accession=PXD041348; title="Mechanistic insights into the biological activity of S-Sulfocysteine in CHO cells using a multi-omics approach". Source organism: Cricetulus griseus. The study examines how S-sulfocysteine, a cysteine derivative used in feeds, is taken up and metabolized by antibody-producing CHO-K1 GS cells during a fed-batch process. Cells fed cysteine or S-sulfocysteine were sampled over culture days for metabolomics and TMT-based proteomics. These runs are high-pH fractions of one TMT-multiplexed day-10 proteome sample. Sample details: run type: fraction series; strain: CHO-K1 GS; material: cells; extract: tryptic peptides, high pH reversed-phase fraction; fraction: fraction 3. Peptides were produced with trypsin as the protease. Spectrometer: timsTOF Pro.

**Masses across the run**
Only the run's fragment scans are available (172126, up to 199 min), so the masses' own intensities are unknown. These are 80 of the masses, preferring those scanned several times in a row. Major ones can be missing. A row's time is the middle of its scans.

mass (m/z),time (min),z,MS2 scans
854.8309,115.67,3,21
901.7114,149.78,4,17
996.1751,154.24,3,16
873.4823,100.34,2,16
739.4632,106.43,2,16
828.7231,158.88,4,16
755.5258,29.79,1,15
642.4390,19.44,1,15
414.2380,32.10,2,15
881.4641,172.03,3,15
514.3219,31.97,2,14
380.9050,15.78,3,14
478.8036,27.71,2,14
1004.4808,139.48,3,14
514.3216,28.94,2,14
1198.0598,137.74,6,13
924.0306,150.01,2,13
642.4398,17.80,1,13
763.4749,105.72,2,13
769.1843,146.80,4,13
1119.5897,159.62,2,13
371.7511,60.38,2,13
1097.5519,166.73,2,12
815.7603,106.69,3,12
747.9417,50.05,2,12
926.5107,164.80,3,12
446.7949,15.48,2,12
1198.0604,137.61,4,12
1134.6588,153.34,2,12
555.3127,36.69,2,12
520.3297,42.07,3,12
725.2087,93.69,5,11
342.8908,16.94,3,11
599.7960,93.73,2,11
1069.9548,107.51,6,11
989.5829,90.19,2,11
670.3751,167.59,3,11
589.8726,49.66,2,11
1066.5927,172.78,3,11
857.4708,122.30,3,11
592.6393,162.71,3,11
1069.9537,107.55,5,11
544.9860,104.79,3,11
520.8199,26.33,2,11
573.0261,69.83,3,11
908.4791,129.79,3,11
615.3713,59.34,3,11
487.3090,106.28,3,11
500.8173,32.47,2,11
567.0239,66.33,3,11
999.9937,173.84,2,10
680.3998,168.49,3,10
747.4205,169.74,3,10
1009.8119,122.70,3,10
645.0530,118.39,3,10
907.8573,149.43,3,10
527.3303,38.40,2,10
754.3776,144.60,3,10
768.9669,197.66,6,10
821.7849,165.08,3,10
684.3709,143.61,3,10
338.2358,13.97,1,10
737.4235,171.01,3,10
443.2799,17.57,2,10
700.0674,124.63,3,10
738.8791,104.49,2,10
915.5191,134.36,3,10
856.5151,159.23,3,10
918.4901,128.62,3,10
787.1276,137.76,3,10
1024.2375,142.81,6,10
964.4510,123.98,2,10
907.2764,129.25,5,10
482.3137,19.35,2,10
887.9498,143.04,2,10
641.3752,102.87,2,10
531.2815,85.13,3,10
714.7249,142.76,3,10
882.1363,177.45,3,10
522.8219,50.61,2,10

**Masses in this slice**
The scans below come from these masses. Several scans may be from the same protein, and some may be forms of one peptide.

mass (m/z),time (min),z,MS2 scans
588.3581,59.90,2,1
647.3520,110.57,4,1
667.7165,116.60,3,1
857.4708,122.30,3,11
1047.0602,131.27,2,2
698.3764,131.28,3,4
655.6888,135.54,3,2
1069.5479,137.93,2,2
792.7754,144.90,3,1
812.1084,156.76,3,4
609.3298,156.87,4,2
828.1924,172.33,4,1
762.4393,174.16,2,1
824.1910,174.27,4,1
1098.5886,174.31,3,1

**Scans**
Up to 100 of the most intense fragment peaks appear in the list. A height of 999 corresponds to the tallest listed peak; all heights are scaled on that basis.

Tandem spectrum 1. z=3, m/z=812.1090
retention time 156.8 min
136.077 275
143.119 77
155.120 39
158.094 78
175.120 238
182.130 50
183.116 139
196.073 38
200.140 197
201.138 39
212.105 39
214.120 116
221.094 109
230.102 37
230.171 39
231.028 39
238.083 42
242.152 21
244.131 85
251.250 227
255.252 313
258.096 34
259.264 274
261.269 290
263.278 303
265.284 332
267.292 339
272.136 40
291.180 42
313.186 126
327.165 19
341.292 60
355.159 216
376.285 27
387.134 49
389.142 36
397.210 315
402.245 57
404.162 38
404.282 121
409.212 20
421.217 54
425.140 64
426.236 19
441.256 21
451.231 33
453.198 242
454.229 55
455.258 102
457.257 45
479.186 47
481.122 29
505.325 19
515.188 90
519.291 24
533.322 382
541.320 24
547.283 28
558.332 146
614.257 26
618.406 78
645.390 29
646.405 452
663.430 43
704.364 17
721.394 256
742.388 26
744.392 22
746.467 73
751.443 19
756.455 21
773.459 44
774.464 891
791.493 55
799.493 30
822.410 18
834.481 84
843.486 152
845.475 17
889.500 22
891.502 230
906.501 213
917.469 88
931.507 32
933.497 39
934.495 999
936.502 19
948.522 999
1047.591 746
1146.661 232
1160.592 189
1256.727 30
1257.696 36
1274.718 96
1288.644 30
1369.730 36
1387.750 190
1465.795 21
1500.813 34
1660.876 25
Candidate peptides:
- (tmtpro)-VEIQC(cam)PEQVVGGIYGVLNR	confident, 99%
Labelled peaks: 175.120 = y(1), 402.245 = y(3), 558.332 = y(5), 721.394 = y(6), 834.481 = y(7), 891.502 = y(8), 948.522 = y(9), 1047.591 = y(10), 1146.661 = y(11), 1274.718 = y(12), 1500.813 = y(14), 404.282 = b(1), 533.322 = b(2), 646.405 = b(3), 774.464 = b(4), 934.495 = b(5), 1160.592 = b(7), 1288.644 = b(8), 158.094 = y(1)-NH3, 272.136 = y(2)-NH3, 704.364 = y(6)-NH3, 1257.696 = y(12)-NH3, 822.410 = y(15)-NH3++, 756.455 = b(4)-H2O, 917.469 = b(5)-NH3, 376.285 = a(1), 505.325 = a(2), 746.467 = a(4), 906.501 = a(5), 214.120 = int. VGG, 313.186 = int. VVGG, 355.159 = int. PEQ, 387.134 = int. C(cam)PE, 454.229 = int. PEQV, 515.188 = int. QC(cam)PE, 136.077 = imm(Y)

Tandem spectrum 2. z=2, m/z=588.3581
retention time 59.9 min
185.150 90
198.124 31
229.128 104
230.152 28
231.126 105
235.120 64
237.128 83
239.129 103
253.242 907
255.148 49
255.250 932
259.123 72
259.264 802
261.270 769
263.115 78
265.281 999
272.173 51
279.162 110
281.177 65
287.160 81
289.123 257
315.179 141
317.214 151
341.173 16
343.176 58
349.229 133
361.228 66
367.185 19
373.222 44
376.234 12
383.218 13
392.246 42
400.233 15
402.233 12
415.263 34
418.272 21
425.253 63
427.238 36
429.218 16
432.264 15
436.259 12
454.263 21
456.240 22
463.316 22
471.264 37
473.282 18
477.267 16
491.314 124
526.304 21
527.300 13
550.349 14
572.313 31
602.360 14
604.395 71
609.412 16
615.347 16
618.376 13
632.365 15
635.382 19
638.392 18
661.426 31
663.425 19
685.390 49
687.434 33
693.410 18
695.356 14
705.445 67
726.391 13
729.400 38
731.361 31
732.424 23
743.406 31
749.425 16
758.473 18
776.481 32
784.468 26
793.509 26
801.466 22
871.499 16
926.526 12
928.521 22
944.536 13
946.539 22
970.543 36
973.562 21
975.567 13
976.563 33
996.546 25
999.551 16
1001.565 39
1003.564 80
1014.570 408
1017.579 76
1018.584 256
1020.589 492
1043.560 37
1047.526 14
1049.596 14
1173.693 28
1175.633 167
Candidate peptides:
- (tmtpro)-SVLTAQPR	fairly confident, 85%
- something else	doubtful, 15%
Labelled peaks: 272.173 = y(2), 400.233 = y(3), 471.264 = y(4), 572.313 = y(5), 685.390 = y(6), 784.468 = y(7), 392.246 = b(1), 491.314 = b(2), 604.395 = b(3), 705.445 = b(4), 776.481 = b(5), 255.148 = y(2)-NH3, 687.434 = b(4)-H2O, 758.473 = b(5)-H2O, 463.316 = a(2)

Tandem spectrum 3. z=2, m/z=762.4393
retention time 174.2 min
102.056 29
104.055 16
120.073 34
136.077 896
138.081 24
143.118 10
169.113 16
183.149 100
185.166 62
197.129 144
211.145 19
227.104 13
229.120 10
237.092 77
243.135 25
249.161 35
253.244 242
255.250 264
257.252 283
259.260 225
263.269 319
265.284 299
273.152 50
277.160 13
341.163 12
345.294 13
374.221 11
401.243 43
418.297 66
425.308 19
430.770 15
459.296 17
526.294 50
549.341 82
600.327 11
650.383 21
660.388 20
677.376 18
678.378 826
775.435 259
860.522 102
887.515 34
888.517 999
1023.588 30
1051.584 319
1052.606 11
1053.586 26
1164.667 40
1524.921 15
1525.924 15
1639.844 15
Candidate peptides:
- (tmtpro)-LMEPIYLVEI	confident, 99%
Labelled peaks: 418.297 = b(1), 549.341 = b(2), 678.378 = b(3), 775.435 = b(4), 888.517 = b(5), 1051.584 = b(6), 1164.667 = b(7), 243.135 = y(2)-H2O, 650.383 = a(3), 860.522 = a(5), 1023.588 = a(6), 183.149 = int. PI-CO, 211.145 = int. PI, 227.104 = int. EP, 229.120 = int. VE, 102.056 = imm(E), 104.055 = imm(M), 136.077 = imm(Y)

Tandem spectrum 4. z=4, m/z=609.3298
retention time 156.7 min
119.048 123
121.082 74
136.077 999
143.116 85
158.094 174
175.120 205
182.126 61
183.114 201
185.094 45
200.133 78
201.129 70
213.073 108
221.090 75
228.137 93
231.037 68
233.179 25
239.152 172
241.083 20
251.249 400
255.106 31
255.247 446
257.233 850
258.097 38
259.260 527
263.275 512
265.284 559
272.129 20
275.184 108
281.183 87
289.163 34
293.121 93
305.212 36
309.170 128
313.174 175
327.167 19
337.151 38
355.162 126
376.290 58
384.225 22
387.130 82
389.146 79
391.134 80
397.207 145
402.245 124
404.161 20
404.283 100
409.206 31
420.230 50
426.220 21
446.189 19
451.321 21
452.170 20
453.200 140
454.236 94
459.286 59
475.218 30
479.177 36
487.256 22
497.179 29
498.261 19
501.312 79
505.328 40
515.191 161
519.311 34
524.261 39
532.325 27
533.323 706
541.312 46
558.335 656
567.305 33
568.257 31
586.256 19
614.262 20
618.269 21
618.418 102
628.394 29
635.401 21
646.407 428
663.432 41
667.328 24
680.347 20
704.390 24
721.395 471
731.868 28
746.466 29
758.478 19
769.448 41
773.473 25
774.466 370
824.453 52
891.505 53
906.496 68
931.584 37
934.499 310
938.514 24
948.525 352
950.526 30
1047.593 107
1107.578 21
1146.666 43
Same neutral mass as scan 1, at another charge and at about the same time. Shared peaks include that scan's y(1), y(3), y(5), y(6), y(8), y(9), y(10) and y(11).
Candidate peptides:
- (tmtpro)-VEIQC(cam)PEQVVGGIYGVLNR	confident, 99%
Labelled peaks: 175.120 = y(1), 289.163 = y(2), 402.245 = y(3), 501.312 = y(4), 558.335 = y(5), 721.395 = y(6), 891.505 = y(8), 948.525 = y(9), 1047.593 = y(10), 1146.666 = y(11), 404.283 = b(1), 533.323 = b(2), 646.407 = b(3), 774.466 = b(4), 934.499 = b(5), 158.094 = y(1)-NH3, 541.312 = y(5)-NH3, 628.394 = b(3)-H2O, 376.290 = a(1), 505.328 = a(2), 618.418 = a(3), 221.090 = int. YG, 337.151 = int. PEQ-H2O, 355.162 = int. PEQ, 384.225 = int. QVVG, 387.130 = int. C(cam)PE, 515.191 = int. QC(cam)PE, 136.077 = imm(Y), 305.212 = whole tag

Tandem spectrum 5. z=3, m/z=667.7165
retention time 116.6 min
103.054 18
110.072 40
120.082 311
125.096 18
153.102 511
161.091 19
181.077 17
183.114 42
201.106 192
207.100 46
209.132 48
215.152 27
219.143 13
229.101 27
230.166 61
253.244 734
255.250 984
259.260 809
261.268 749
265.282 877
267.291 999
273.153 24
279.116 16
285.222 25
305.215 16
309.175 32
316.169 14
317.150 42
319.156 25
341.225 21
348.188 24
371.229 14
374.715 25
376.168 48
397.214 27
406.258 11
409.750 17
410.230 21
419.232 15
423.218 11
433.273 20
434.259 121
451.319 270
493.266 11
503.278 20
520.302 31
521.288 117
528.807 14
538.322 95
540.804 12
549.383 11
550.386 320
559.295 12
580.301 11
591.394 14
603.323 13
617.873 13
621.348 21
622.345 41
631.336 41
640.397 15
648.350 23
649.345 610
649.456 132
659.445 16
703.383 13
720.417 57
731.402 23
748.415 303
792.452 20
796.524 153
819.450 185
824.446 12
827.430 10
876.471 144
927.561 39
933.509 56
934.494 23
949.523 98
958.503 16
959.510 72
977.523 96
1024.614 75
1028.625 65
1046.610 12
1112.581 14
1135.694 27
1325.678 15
Candidate peptides:
- (tmtpro)-ESQVAGTPMFVVK(tmtpro)	confident, 99%
Labelled peaks: 451.319 = y(1), 550.386 = y(2), 649.456 = y(3), 796.524 = y(4), 927.561 = y(5), 1024.614 = y(6), 434.259 = b(1), 521.288 = b(2), 649.345 = b(3), 748.415 = b(4), 819.450 = b(5), 876.471 = b(6), 977.523 = b(7), 503.278 = b(2)-H2O, 631.336 = b(3)-H2O, 959.510 = b(7)-H2O, 406.258 = a(1), 621.348 = a(3), 720.417 = a(4), 949.523 = a(7), 376.168 = int. PMF, 120.082 = imm(F), 305.215 = whole tag

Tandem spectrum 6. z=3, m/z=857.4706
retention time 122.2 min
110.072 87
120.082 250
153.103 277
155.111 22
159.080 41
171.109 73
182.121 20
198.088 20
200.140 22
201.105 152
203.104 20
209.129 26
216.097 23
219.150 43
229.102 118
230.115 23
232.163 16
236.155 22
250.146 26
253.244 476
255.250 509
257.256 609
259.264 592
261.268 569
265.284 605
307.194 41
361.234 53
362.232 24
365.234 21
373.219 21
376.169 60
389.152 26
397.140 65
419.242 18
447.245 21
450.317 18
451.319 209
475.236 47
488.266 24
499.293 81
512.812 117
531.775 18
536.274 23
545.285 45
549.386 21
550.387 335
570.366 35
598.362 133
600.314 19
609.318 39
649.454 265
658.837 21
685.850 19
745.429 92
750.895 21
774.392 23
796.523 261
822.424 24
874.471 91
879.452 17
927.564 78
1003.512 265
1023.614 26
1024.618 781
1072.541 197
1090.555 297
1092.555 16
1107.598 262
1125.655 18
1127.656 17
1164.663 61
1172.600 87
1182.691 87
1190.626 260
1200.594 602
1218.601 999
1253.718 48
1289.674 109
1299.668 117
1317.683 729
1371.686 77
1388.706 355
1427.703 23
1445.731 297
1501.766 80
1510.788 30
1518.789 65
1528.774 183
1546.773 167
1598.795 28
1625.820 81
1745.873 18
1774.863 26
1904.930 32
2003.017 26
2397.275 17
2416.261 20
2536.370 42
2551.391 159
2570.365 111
Relative to scan 5, this peptide measures about 569.26 Da heavier. Shared peaks include scan 5's y(1), y(2), y(3), y(4), y(5) and y(6). Shifted by that mass: that scan's b(1) to 1003.512 (b(6) here), b(2) to 1090.555 (b(7) here), b(3) to 1218.601 (b(8) here), b(4) to 1317.683 (b(9) here), b(5) to 1388.706 (b(10) here).
Candidate peptides:
- (tmtpro)-GHVFEESQVAGTPMFVVK(tmtpro)	confident, 99%
Labelled peaks: 451.319 = y(1), 550.387 = y(2), 649.454 = y(3), 796.523 = y(4), 927.564 = y(5), 1024.618 = y(6), 512.812 = y(6)++, 1125.655 = y(7), 1182.691 = y(8), 1253.718 = y(9), 362.232 = b(1), 499.293 = b(2), 598.362 = b(3), 745.429 = b(4), 373.219 = b(4)++, 874.471 = b(5), 1003.512 = b(6), 1090.555 = b(7), 1218.601 = b(8), 1317.683 = b(9), 1388.706 = b(10), 1445.731 = b(11), 1546.773 = b(12), 822.424 = b(13)++, 1774.863 = b(14), 1164.663 = y(8)-H2O, 1072.541 = b(7)-H2O, 1200.594 = b(8)-H2O, 1299.668 = b(9)-H2O, 1371.686 = b(10)-NH3, 685.850 = b(10)-H2O++, 1427.703 = b(11)-H2O, 1528.774 = b(12)-H2O, 1625.820 = b(13)-H2O, 1904.930 = b(15)-NH3, 2003.017 = b(16)-H2O, 570.366 = a(3), 1289.674 = a(9), 1518.789 = a(12), 198.088 = int. SQ-H2O, 201.105 = int. PM-CO, 216.097 = int. SQ, 229.102 = int. PM, 230.115 = int. AGT, 376.169 = int. PMF, 475.236 = int. PMFV, 110.072 = imm(H), 120.082 = imm(F)

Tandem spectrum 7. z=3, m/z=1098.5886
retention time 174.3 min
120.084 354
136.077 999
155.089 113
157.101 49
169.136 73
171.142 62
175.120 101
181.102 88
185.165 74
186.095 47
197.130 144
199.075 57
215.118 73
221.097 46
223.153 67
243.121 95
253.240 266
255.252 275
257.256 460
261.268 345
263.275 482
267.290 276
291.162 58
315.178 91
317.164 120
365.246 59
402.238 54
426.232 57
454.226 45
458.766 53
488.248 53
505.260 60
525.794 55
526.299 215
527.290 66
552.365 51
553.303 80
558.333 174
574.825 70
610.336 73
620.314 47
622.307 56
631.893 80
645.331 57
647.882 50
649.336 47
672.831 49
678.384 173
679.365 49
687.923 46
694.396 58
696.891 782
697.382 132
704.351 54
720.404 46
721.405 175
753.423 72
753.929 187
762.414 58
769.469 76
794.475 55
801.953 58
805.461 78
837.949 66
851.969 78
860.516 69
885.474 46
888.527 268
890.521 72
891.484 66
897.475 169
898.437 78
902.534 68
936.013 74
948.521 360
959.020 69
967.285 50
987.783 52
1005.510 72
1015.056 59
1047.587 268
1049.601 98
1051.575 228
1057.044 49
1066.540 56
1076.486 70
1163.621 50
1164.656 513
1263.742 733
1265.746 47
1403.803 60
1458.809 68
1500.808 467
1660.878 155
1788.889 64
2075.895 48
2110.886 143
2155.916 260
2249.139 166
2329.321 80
Relative to scan 1, this peptide measures about 859.44 Da heavier. The peaks in common include that scan's y(1), y(3), y(5), y(6), y(8), y(9), y(10) and y(14). Shifted by that mass: that scan's b(1) to 1263.742 (b(8) here).
Candidate peptides:
- (tmtpro)-LMEPIYLVEIQC(cam)PEQVVGGIYGVLNR	confident, 99%
Labelled peaks: 175.120 = y(1), 402.238 = y(3), 558.333 = y(5), 721.405 = y(6), 891.484 = y(8), 948.521 = y(9), 1047.587 = y(10), 1500.808 = y(14), 1660.878 = y(15), 1788.889 = y(16), 678.384 = b(3), 888.527 = b(5), 1051.575 = b(6), 1164.656 = b(7), 1263.742 = b(8), 1057.044 = y(19)-NH3++, 860.516 = a(5), 454.226 = int. PEQV, 505.260 = int. YLVE, 136.077 = imm(Y)

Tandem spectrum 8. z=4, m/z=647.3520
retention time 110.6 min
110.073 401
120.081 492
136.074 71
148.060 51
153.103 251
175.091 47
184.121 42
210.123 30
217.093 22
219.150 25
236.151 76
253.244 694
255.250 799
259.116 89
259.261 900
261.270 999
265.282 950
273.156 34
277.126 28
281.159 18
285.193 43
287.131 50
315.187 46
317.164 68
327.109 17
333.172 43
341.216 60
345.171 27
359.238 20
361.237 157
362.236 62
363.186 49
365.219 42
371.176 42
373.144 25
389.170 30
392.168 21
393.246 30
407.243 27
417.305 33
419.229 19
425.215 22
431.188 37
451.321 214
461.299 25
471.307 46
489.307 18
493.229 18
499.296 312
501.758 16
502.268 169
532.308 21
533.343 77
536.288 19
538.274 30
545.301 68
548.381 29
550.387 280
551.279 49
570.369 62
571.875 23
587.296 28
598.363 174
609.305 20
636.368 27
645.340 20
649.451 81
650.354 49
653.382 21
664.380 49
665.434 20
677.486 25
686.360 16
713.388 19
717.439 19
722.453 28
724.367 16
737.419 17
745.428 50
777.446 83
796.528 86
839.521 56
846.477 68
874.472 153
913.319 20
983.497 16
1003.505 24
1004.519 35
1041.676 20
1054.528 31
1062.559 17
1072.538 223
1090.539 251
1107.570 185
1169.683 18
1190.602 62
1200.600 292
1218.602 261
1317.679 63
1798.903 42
Compared with scan 6, the neutral mass is about 15.99 Da heavier. Recurring here: scan 6's b(6), b(7), b(8), b(9), y(1), y(2), y(3) and y(4).
Candidate peptides:
- (tmtpro)-GHVFEESQVAGTPM(ox)FVVK(tmtpro)	confident, 99%
Labelled peaks: 451.321 = y(1), 550.387 = y(2), 649.451 = y(3), 796.528 = y(4), 362.236 = b(1), 499.296 = b(2), 598.363 = b(3), 745.428 = b(4), 874.472 = b(5), 1003.505 = b(6), 502.268 = b(6)++, 1090.539 = b(7), 1218.602 = b(8), 1317.679 = b(9), 1072.538 = b(7)-H2O, 1200.600 = b(8)-H2O, 686.360 = b(10)-NH3++, 471.307 = a(2), 570.369 = a(3), 717.439 = a(4), 846.477 = a(5), 1062.559 = a(7), 110.073 = imm(H), 120.081 = imm(F)

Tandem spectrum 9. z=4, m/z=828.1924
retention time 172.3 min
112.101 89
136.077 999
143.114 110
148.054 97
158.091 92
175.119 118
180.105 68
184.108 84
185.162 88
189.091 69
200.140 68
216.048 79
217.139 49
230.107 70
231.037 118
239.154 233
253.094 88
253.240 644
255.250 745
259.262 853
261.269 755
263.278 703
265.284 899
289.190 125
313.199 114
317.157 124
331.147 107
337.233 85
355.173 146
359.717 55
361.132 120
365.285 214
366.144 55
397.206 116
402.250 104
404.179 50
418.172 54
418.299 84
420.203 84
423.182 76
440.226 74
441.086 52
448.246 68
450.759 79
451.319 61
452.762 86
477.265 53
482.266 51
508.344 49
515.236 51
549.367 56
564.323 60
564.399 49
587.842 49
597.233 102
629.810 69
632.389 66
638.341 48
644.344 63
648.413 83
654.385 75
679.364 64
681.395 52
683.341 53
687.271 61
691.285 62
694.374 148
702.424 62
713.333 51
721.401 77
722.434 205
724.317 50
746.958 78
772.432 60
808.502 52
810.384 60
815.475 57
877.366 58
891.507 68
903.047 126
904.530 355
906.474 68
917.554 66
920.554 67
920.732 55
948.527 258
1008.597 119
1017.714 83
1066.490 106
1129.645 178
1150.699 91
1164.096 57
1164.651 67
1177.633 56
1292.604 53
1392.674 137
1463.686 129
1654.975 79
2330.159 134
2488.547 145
Compared with scan 7, this peptide measures about 16.00 Da heavier. Shared peaks include that scan's y(1), y(6) and y(9). Shifted by that mass: scan 7's b(3) to 694.374.
Candidate peptides:
- (tmtpro)-LM(ox)EPIYLVEIQC(cam)PEQVVGGIYGVLNR	fairly confident, 90%
Labelled peaks: 175.119 = y(1), 402.250 = y(3), 721.401 = y(6), 891.507 = y(8), 948.527 = y(9), 418.299 = b(1), 694.374 = b(3), 158.091 = y(1)-NH3, 1129.645 = y(11)-NH3, 136.077 = imm(Y)

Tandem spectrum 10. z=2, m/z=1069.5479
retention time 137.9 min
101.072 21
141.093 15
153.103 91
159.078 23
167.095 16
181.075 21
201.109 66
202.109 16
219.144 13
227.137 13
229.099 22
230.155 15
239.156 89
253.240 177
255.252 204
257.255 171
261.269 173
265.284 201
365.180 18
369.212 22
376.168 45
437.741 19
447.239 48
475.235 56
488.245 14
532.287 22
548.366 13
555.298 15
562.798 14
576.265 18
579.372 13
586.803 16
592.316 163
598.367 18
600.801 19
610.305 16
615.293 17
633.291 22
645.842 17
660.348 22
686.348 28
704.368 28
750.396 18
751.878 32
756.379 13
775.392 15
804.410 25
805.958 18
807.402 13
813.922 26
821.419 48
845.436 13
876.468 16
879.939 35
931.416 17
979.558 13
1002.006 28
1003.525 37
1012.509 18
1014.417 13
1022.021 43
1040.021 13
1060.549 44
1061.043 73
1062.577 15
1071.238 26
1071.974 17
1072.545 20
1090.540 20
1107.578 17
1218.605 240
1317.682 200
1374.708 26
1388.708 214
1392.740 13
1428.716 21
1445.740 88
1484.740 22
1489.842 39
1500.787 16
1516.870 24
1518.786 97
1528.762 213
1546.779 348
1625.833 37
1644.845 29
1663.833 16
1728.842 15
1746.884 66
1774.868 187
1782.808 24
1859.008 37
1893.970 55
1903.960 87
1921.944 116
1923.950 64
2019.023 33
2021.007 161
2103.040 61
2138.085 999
Compared with scan 6, this peptide measures about 432.31 Da lighter. Shared peaks include scan 6's b(6), b(7), b(8), b(9), b(10), b(11), b(12) and b(14). Shifted by that mass: that scan's y(6) to 592.316 (y(5) here), y(8) to 750.396 (y(7) here), y(9) to 821.419 (y(8) here).
Candidate peptides:
- (tmtpro)-GHVFEESQVAGTPMFVV	confident, 99%
Labelled peaks: 592.316 = y(5), 750.396 = y(7), 821.419 = y(8), 598.367 = b(3), 1003.525 = b(6), 1090.540 = b(7), 1218.605 = b(8), 1317.682 = b(9), 1388.708 = b(10), 1445.740 = b(11), 1546.779 = b(12), 1774.868 = b(14), 1921.944 = b(15), 2021.007 = b(16), 879.939 = y(16)-H2O++, 1072.545 = b(7)-H2O, 600.801 = b(8)-H2O++, 686.348 = b(10)-NH3++, 1428.716 = b(11)-NH3, 1528.762 = b(12)-H2O, 1625.833 = b(13)-H2O, 813.922 = b(13)-NH3++, 1903.960 = b(15)-H2O, 1002.006 = b(16)-H2O++, 1518.786 = a(12), 1746.884 = a(14), 1060.549 = precursor-H2O++, 1061.043 = precursor-NH3++, 2138.085 = precursor, 376.168 = int. PMF, 475.235 = int. PMFV, 101.072 = imm(Q)

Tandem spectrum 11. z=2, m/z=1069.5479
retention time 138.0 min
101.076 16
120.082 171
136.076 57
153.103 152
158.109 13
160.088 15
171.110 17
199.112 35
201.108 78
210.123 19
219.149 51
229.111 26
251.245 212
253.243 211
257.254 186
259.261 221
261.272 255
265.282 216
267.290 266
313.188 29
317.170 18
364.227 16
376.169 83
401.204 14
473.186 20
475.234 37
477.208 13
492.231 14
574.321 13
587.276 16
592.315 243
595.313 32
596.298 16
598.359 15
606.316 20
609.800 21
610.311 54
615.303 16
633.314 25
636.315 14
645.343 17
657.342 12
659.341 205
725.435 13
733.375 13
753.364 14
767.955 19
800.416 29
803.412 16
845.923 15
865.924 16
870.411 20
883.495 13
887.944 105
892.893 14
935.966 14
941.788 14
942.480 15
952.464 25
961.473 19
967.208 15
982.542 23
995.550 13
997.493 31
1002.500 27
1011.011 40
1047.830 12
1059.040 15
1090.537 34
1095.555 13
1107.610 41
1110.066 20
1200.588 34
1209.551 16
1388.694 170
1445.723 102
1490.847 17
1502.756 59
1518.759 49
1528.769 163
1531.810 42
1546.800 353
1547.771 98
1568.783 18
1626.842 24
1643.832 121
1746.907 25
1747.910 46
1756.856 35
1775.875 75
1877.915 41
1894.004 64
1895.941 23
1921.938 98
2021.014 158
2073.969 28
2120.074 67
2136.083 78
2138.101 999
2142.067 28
The same precursor as scan 10 and at about the same time. Shared peaks include scan 10's b(3), b(7), b(10), b(11), b(12), b(15), b(16) and y(5).
Candidate peptides:
- (tmtpro)-GHVFEESQVAGTPMFVV	confident, 99%
Labelled peaks: 364.227 = y(3), 592.315 = y(5), 598.359 = b(3), 1090.537 = b(7), 609.800 = b(8)++, 659.341 = b(9)++, 1388.694 = b(10), 1445.723 = b(11), 1546.800 = b(12), 1643.832 = b(13), 887.944 = b(14)++, 1921.938 = b(15), 961.473 = b(15)++, 2021.014 = b(16), 1011.011 = b(16)++, 803.412 = y(8)-H2O, 1200.588 = b(8)-H2O, 1528.769 = b(12)-H2O, 1756.856 = b(14)-H2O, 952.464 = b(15)-H2O++, 1002.500 = b(16)-NH3++, 376.169 = int. PMF, 475.234 = int. PMFV, 120.082 = imm(F)

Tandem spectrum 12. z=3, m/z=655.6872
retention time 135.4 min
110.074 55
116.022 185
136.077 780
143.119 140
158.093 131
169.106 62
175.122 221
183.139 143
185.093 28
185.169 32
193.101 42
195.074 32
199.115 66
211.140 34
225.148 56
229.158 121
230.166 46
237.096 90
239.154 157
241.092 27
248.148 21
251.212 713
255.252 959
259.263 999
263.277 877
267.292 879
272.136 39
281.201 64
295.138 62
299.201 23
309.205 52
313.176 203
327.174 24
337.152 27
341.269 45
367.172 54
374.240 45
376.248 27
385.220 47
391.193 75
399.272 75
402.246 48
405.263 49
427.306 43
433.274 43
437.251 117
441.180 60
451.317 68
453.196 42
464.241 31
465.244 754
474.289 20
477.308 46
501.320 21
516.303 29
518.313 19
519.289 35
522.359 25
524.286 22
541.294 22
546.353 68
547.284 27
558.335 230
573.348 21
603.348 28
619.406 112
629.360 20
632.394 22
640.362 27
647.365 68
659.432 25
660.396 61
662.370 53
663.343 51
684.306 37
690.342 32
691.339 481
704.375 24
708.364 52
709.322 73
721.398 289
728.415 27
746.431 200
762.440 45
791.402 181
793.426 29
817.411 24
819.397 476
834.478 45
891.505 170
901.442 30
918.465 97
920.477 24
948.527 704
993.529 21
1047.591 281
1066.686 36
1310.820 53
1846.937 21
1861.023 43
Relative to scan 4, the neutral mass is about 469.25 Da lighter. Shared peaks include that scan's y(3), y(4), y(5), y(6), y(8), y(9) and y(10). Shifted by that mass: scan 4's b(5) to 465.244 (b(1) here).
Candidate peptides:
- (tmtpro)-C(cam)PEQVVGGIYGVLNR	confident, 99%
Labelled peaks: 402.246 = y(3), 501.320 = y(4), 558.335 = y(5), 721.398 = y(6), 834.478 = y(7), 891.505 = y(8), 948.527 = y(9), 1047.591 = y(10), 465.244 = b(1), 691.339 = b(3), 819.397 = b(4), 918.465 = b(5), 158.093 = y(1)-NH3, 272.136 = y(2)-NH3, 385.220 = y(3)-NH3, 704.375 = y(6)-NH3, 901.442 = b(5)-NH3, 437.251 = a(1), 663.343 = a(3), 791.402 = a(4), 136.077 = imm(Y)

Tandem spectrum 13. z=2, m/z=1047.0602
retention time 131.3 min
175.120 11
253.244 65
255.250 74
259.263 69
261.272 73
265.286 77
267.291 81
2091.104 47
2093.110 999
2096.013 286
Candidate peptides:
- (tmtpro)-QC(cam)PEQVVGGIYGVLNR	tentative, 60%
- something else	tentative, 40%
Labelled peaks: 175.120 = y(1), 2093.110 = precursor

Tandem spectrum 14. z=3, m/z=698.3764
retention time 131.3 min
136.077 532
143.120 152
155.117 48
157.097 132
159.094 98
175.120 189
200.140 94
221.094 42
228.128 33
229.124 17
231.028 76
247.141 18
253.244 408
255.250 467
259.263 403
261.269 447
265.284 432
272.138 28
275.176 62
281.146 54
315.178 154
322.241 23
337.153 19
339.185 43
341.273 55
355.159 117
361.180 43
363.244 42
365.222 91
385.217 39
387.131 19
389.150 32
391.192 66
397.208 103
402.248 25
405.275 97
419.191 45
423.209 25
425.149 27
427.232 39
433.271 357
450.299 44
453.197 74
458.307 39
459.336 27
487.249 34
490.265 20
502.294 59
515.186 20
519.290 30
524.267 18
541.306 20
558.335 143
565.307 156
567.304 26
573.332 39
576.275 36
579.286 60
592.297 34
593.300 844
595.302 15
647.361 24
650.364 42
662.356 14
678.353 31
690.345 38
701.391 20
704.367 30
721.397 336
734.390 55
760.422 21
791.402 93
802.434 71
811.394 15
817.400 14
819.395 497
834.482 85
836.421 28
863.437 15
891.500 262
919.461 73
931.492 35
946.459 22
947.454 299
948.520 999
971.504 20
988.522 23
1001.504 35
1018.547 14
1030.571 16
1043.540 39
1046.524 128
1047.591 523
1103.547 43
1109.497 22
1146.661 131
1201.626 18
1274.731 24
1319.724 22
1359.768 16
Relative to scan 12, this peptide measures about 128.07 Da heavier. The peaks in common include that scan's y(3), y(5), y(6), y(7), y(8), y(9) and y(10). Moved by the same mass: that scan's b(1) to 593.300 (b(2) here), b(3) to 819.395 (b(4) here), b(4) to 947.454 (b(5) here), b(5) to 1046.524 (b(6) here).
Candidate peptides:
- (tmtpro)-QC(cam)PEQVVGGIYGVLNR	confident, 99%
Labelled peaks: 175.120 = y(1), 402.248 = y(3), 558.335 = y(5), 721.397 = y(6), 834.482 = y(7), 891.500 = y(8), 948.520 = y(9), 1047.591 = y(10), 1146.661 = y(11), 1274.731 = y(12), 433.271 = b(1), 593.300 = b(2), 819.395 = b(4), 947.454 = b(5), 1046.524 = b(6), 272.138 = y(2)-NH3, 385.217 = y(3)-NH3, 541.306 = y(5)-NH3, 704.367 = y(6)-NH3, 931.492 = y(9)-NH3, 1030.571 = y(10)-NH3, 576.275 = b(2)-NH3, 405.275 = a(1), 565.307 = a(2), 662.356 = a(3), 791.402 = a(4), 919.461 = a(5), 157.097 = int. VG, 355.159 = int. PEQ, 387.131 = int. C(cam)PE, 136.077 = imm(Y)

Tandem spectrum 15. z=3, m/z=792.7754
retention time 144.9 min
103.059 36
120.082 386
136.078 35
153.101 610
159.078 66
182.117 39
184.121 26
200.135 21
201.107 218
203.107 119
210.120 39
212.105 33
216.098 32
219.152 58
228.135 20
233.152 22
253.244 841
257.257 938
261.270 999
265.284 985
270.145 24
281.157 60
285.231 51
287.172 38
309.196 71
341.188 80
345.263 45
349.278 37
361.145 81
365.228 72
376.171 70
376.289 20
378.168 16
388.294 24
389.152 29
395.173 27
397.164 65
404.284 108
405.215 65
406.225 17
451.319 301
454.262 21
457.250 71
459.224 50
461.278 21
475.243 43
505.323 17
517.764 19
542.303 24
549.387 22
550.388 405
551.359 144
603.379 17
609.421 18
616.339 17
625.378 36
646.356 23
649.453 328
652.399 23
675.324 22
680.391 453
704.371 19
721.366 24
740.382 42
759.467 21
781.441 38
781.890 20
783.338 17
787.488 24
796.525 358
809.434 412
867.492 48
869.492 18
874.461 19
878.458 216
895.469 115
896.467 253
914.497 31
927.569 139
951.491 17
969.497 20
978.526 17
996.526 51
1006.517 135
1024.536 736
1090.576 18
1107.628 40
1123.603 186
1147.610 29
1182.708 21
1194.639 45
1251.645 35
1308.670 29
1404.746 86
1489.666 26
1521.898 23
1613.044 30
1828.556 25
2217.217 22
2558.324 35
Against scan 6, this peptide measures about 194.09 Da lighter. The peaks in common include scan 6's y(1), y(2), y(3), y(4), y(5) and y(8). Moved by the same mass: that scan's b(3) to 404.284 (b(1) here), b(5) to 680.391 (b(3) here), b(6) to 809.434 (b(4) here), b(7) to 896.467 (b(5) here), b(8) to 1024.536 (b(6) here).
Candidate peptides:
- (tmtpro)-VFEESQVAGTPMFVVK(tmtpro)	confident, 99%
Labelled peaks: 451.319 = y(1), 550.388 = y(2), 649.453 = y(3), 796.525 = y(4), 927.569 = y(5), 1182.708 = y(8), 404.284 = b(1), 551.359 = b(2), 680.391 = b(3), 809.434 = b(4), 896.467 = b(5), 1024.536 = b(6), 1123.603 = b(7), 1194.639 = b(8), 1251.645 = b(9), 978.526 = y(15)-NH3++, 878.458 = b(5)-H2O, 1006.517 = b(6)-H2O, 376.289 = a(1), 652.399 = a(3), 781.441 = a(4), 996.526 = a(6), 228.135 = int. VAG, 376.171 = int. PMF, 120.082 = imm(F)

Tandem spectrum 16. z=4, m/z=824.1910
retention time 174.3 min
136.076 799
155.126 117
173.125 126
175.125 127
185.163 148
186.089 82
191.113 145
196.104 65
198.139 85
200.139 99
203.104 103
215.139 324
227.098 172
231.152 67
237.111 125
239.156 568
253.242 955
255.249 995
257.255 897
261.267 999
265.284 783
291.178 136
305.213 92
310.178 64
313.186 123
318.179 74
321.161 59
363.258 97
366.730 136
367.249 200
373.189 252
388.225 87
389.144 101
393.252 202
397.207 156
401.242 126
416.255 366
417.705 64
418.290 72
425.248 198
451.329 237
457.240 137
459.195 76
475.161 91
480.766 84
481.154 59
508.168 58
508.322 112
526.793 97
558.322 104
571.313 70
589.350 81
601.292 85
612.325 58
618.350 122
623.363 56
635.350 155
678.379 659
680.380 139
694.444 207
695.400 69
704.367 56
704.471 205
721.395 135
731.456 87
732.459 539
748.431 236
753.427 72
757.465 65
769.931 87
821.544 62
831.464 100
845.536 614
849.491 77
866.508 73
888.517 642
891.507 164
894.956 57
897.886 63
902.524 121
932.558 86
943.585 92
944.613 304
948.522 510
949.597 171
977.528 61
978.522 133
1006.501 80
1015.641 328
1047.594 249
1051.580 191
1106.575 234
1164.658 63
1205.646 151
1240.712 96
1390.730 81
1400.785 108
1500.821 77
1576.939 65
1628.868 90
The same neutral mass as scan 7, at another charge and at about the same time. Shared peaks include that scan's b(3), b(5), b(6), b(7), y(6), y(9), y(10) and y(14).
Candidate peptides:
- (tmtpro)-LMEPIYLVEIQC(cam)PEQVVGGIYGVLNR	fairly confident, 90%
Labelled peaks: 721.395 = y(6), 891.507 = y(8), 948.522 = y(9), 1047.594 = y(10), 1500.821 = y(14), 894.956 = y(16)++, 678.379 = b(3), 888.517 = b(5), 1051.580 = b(6), 1164.658 = b(7), 704.367 = y(6)-NH3, 136.076 = imm(Y), 305.213 = whole tag

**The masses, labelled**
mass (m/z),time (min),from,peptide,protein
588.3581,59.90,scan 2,(tmtpro)-SVLTAQPR,EEF2
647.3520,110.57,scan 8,(tmtpro)-GHVFEESQVAGTPM(ox)FVVK(tmtpro),EEF2
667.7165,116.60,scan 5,(tmtpro)-ESQVAGTPMFVVK(tmtpro),EEF2
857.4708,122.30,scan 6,(tmtpro)-GHVFEESQVAGTPMFVVK(tmtpro),EEF2
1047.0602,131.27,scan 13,(tmtpro)-QC(cam)PEQVVGGIYGVLNR (uncertain),"EEF2, if the peptide is right"
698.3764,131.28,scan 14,(tmtpro)-QC(cam)PEQVVGGIYGVLNR,EEF2
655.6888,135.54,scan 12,(tmtpro)-C(cam)PEQVVGGIYGVLNR,EEF2
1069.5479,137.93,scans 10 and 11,(tmtpro)-GHVFEESQVAGTPMFVV,EEF2
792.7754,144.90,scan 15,(tmtpro)-VFEESQVAGTPMFVVK(tmtpro),EEF2
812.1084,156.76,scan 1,(tmtpro)-VEIQC(cam)PEQVVGGIYGVLNR,EEF2
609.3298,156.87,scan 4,(tmtpro)-VEIQC(cam)PEQVVGGIYGVLNR,EEF2
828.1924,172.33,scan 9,(tmtpro)-LM(ox)EPIYLVEIQC(cam)PEQVVGGIYGVLNR,EEF2
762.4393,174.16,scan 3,(tmtpro)-LMEPIYLVEI,EEF2
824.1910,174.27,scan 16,(tmtpro)-LMEPIYLVEIQC(cam)PEQVVGGIYGVLNR,EEF2
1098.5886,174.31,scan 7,(tmtpro)-LMEPIYLVEIQC(cam)PEQVVGGIYGVLNR,EEF2

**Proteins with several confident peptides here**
- Scans 1, 2, 3, 4, 5, 6, 7, 8, 9, 10, 11, 12, 14, 15 and 16: 10 peptides of Elongation factor 2 (EEF2, P09445). These scans cover residues 732-765 and 768-785 of its 858 residues. Scan 13 may belong here too.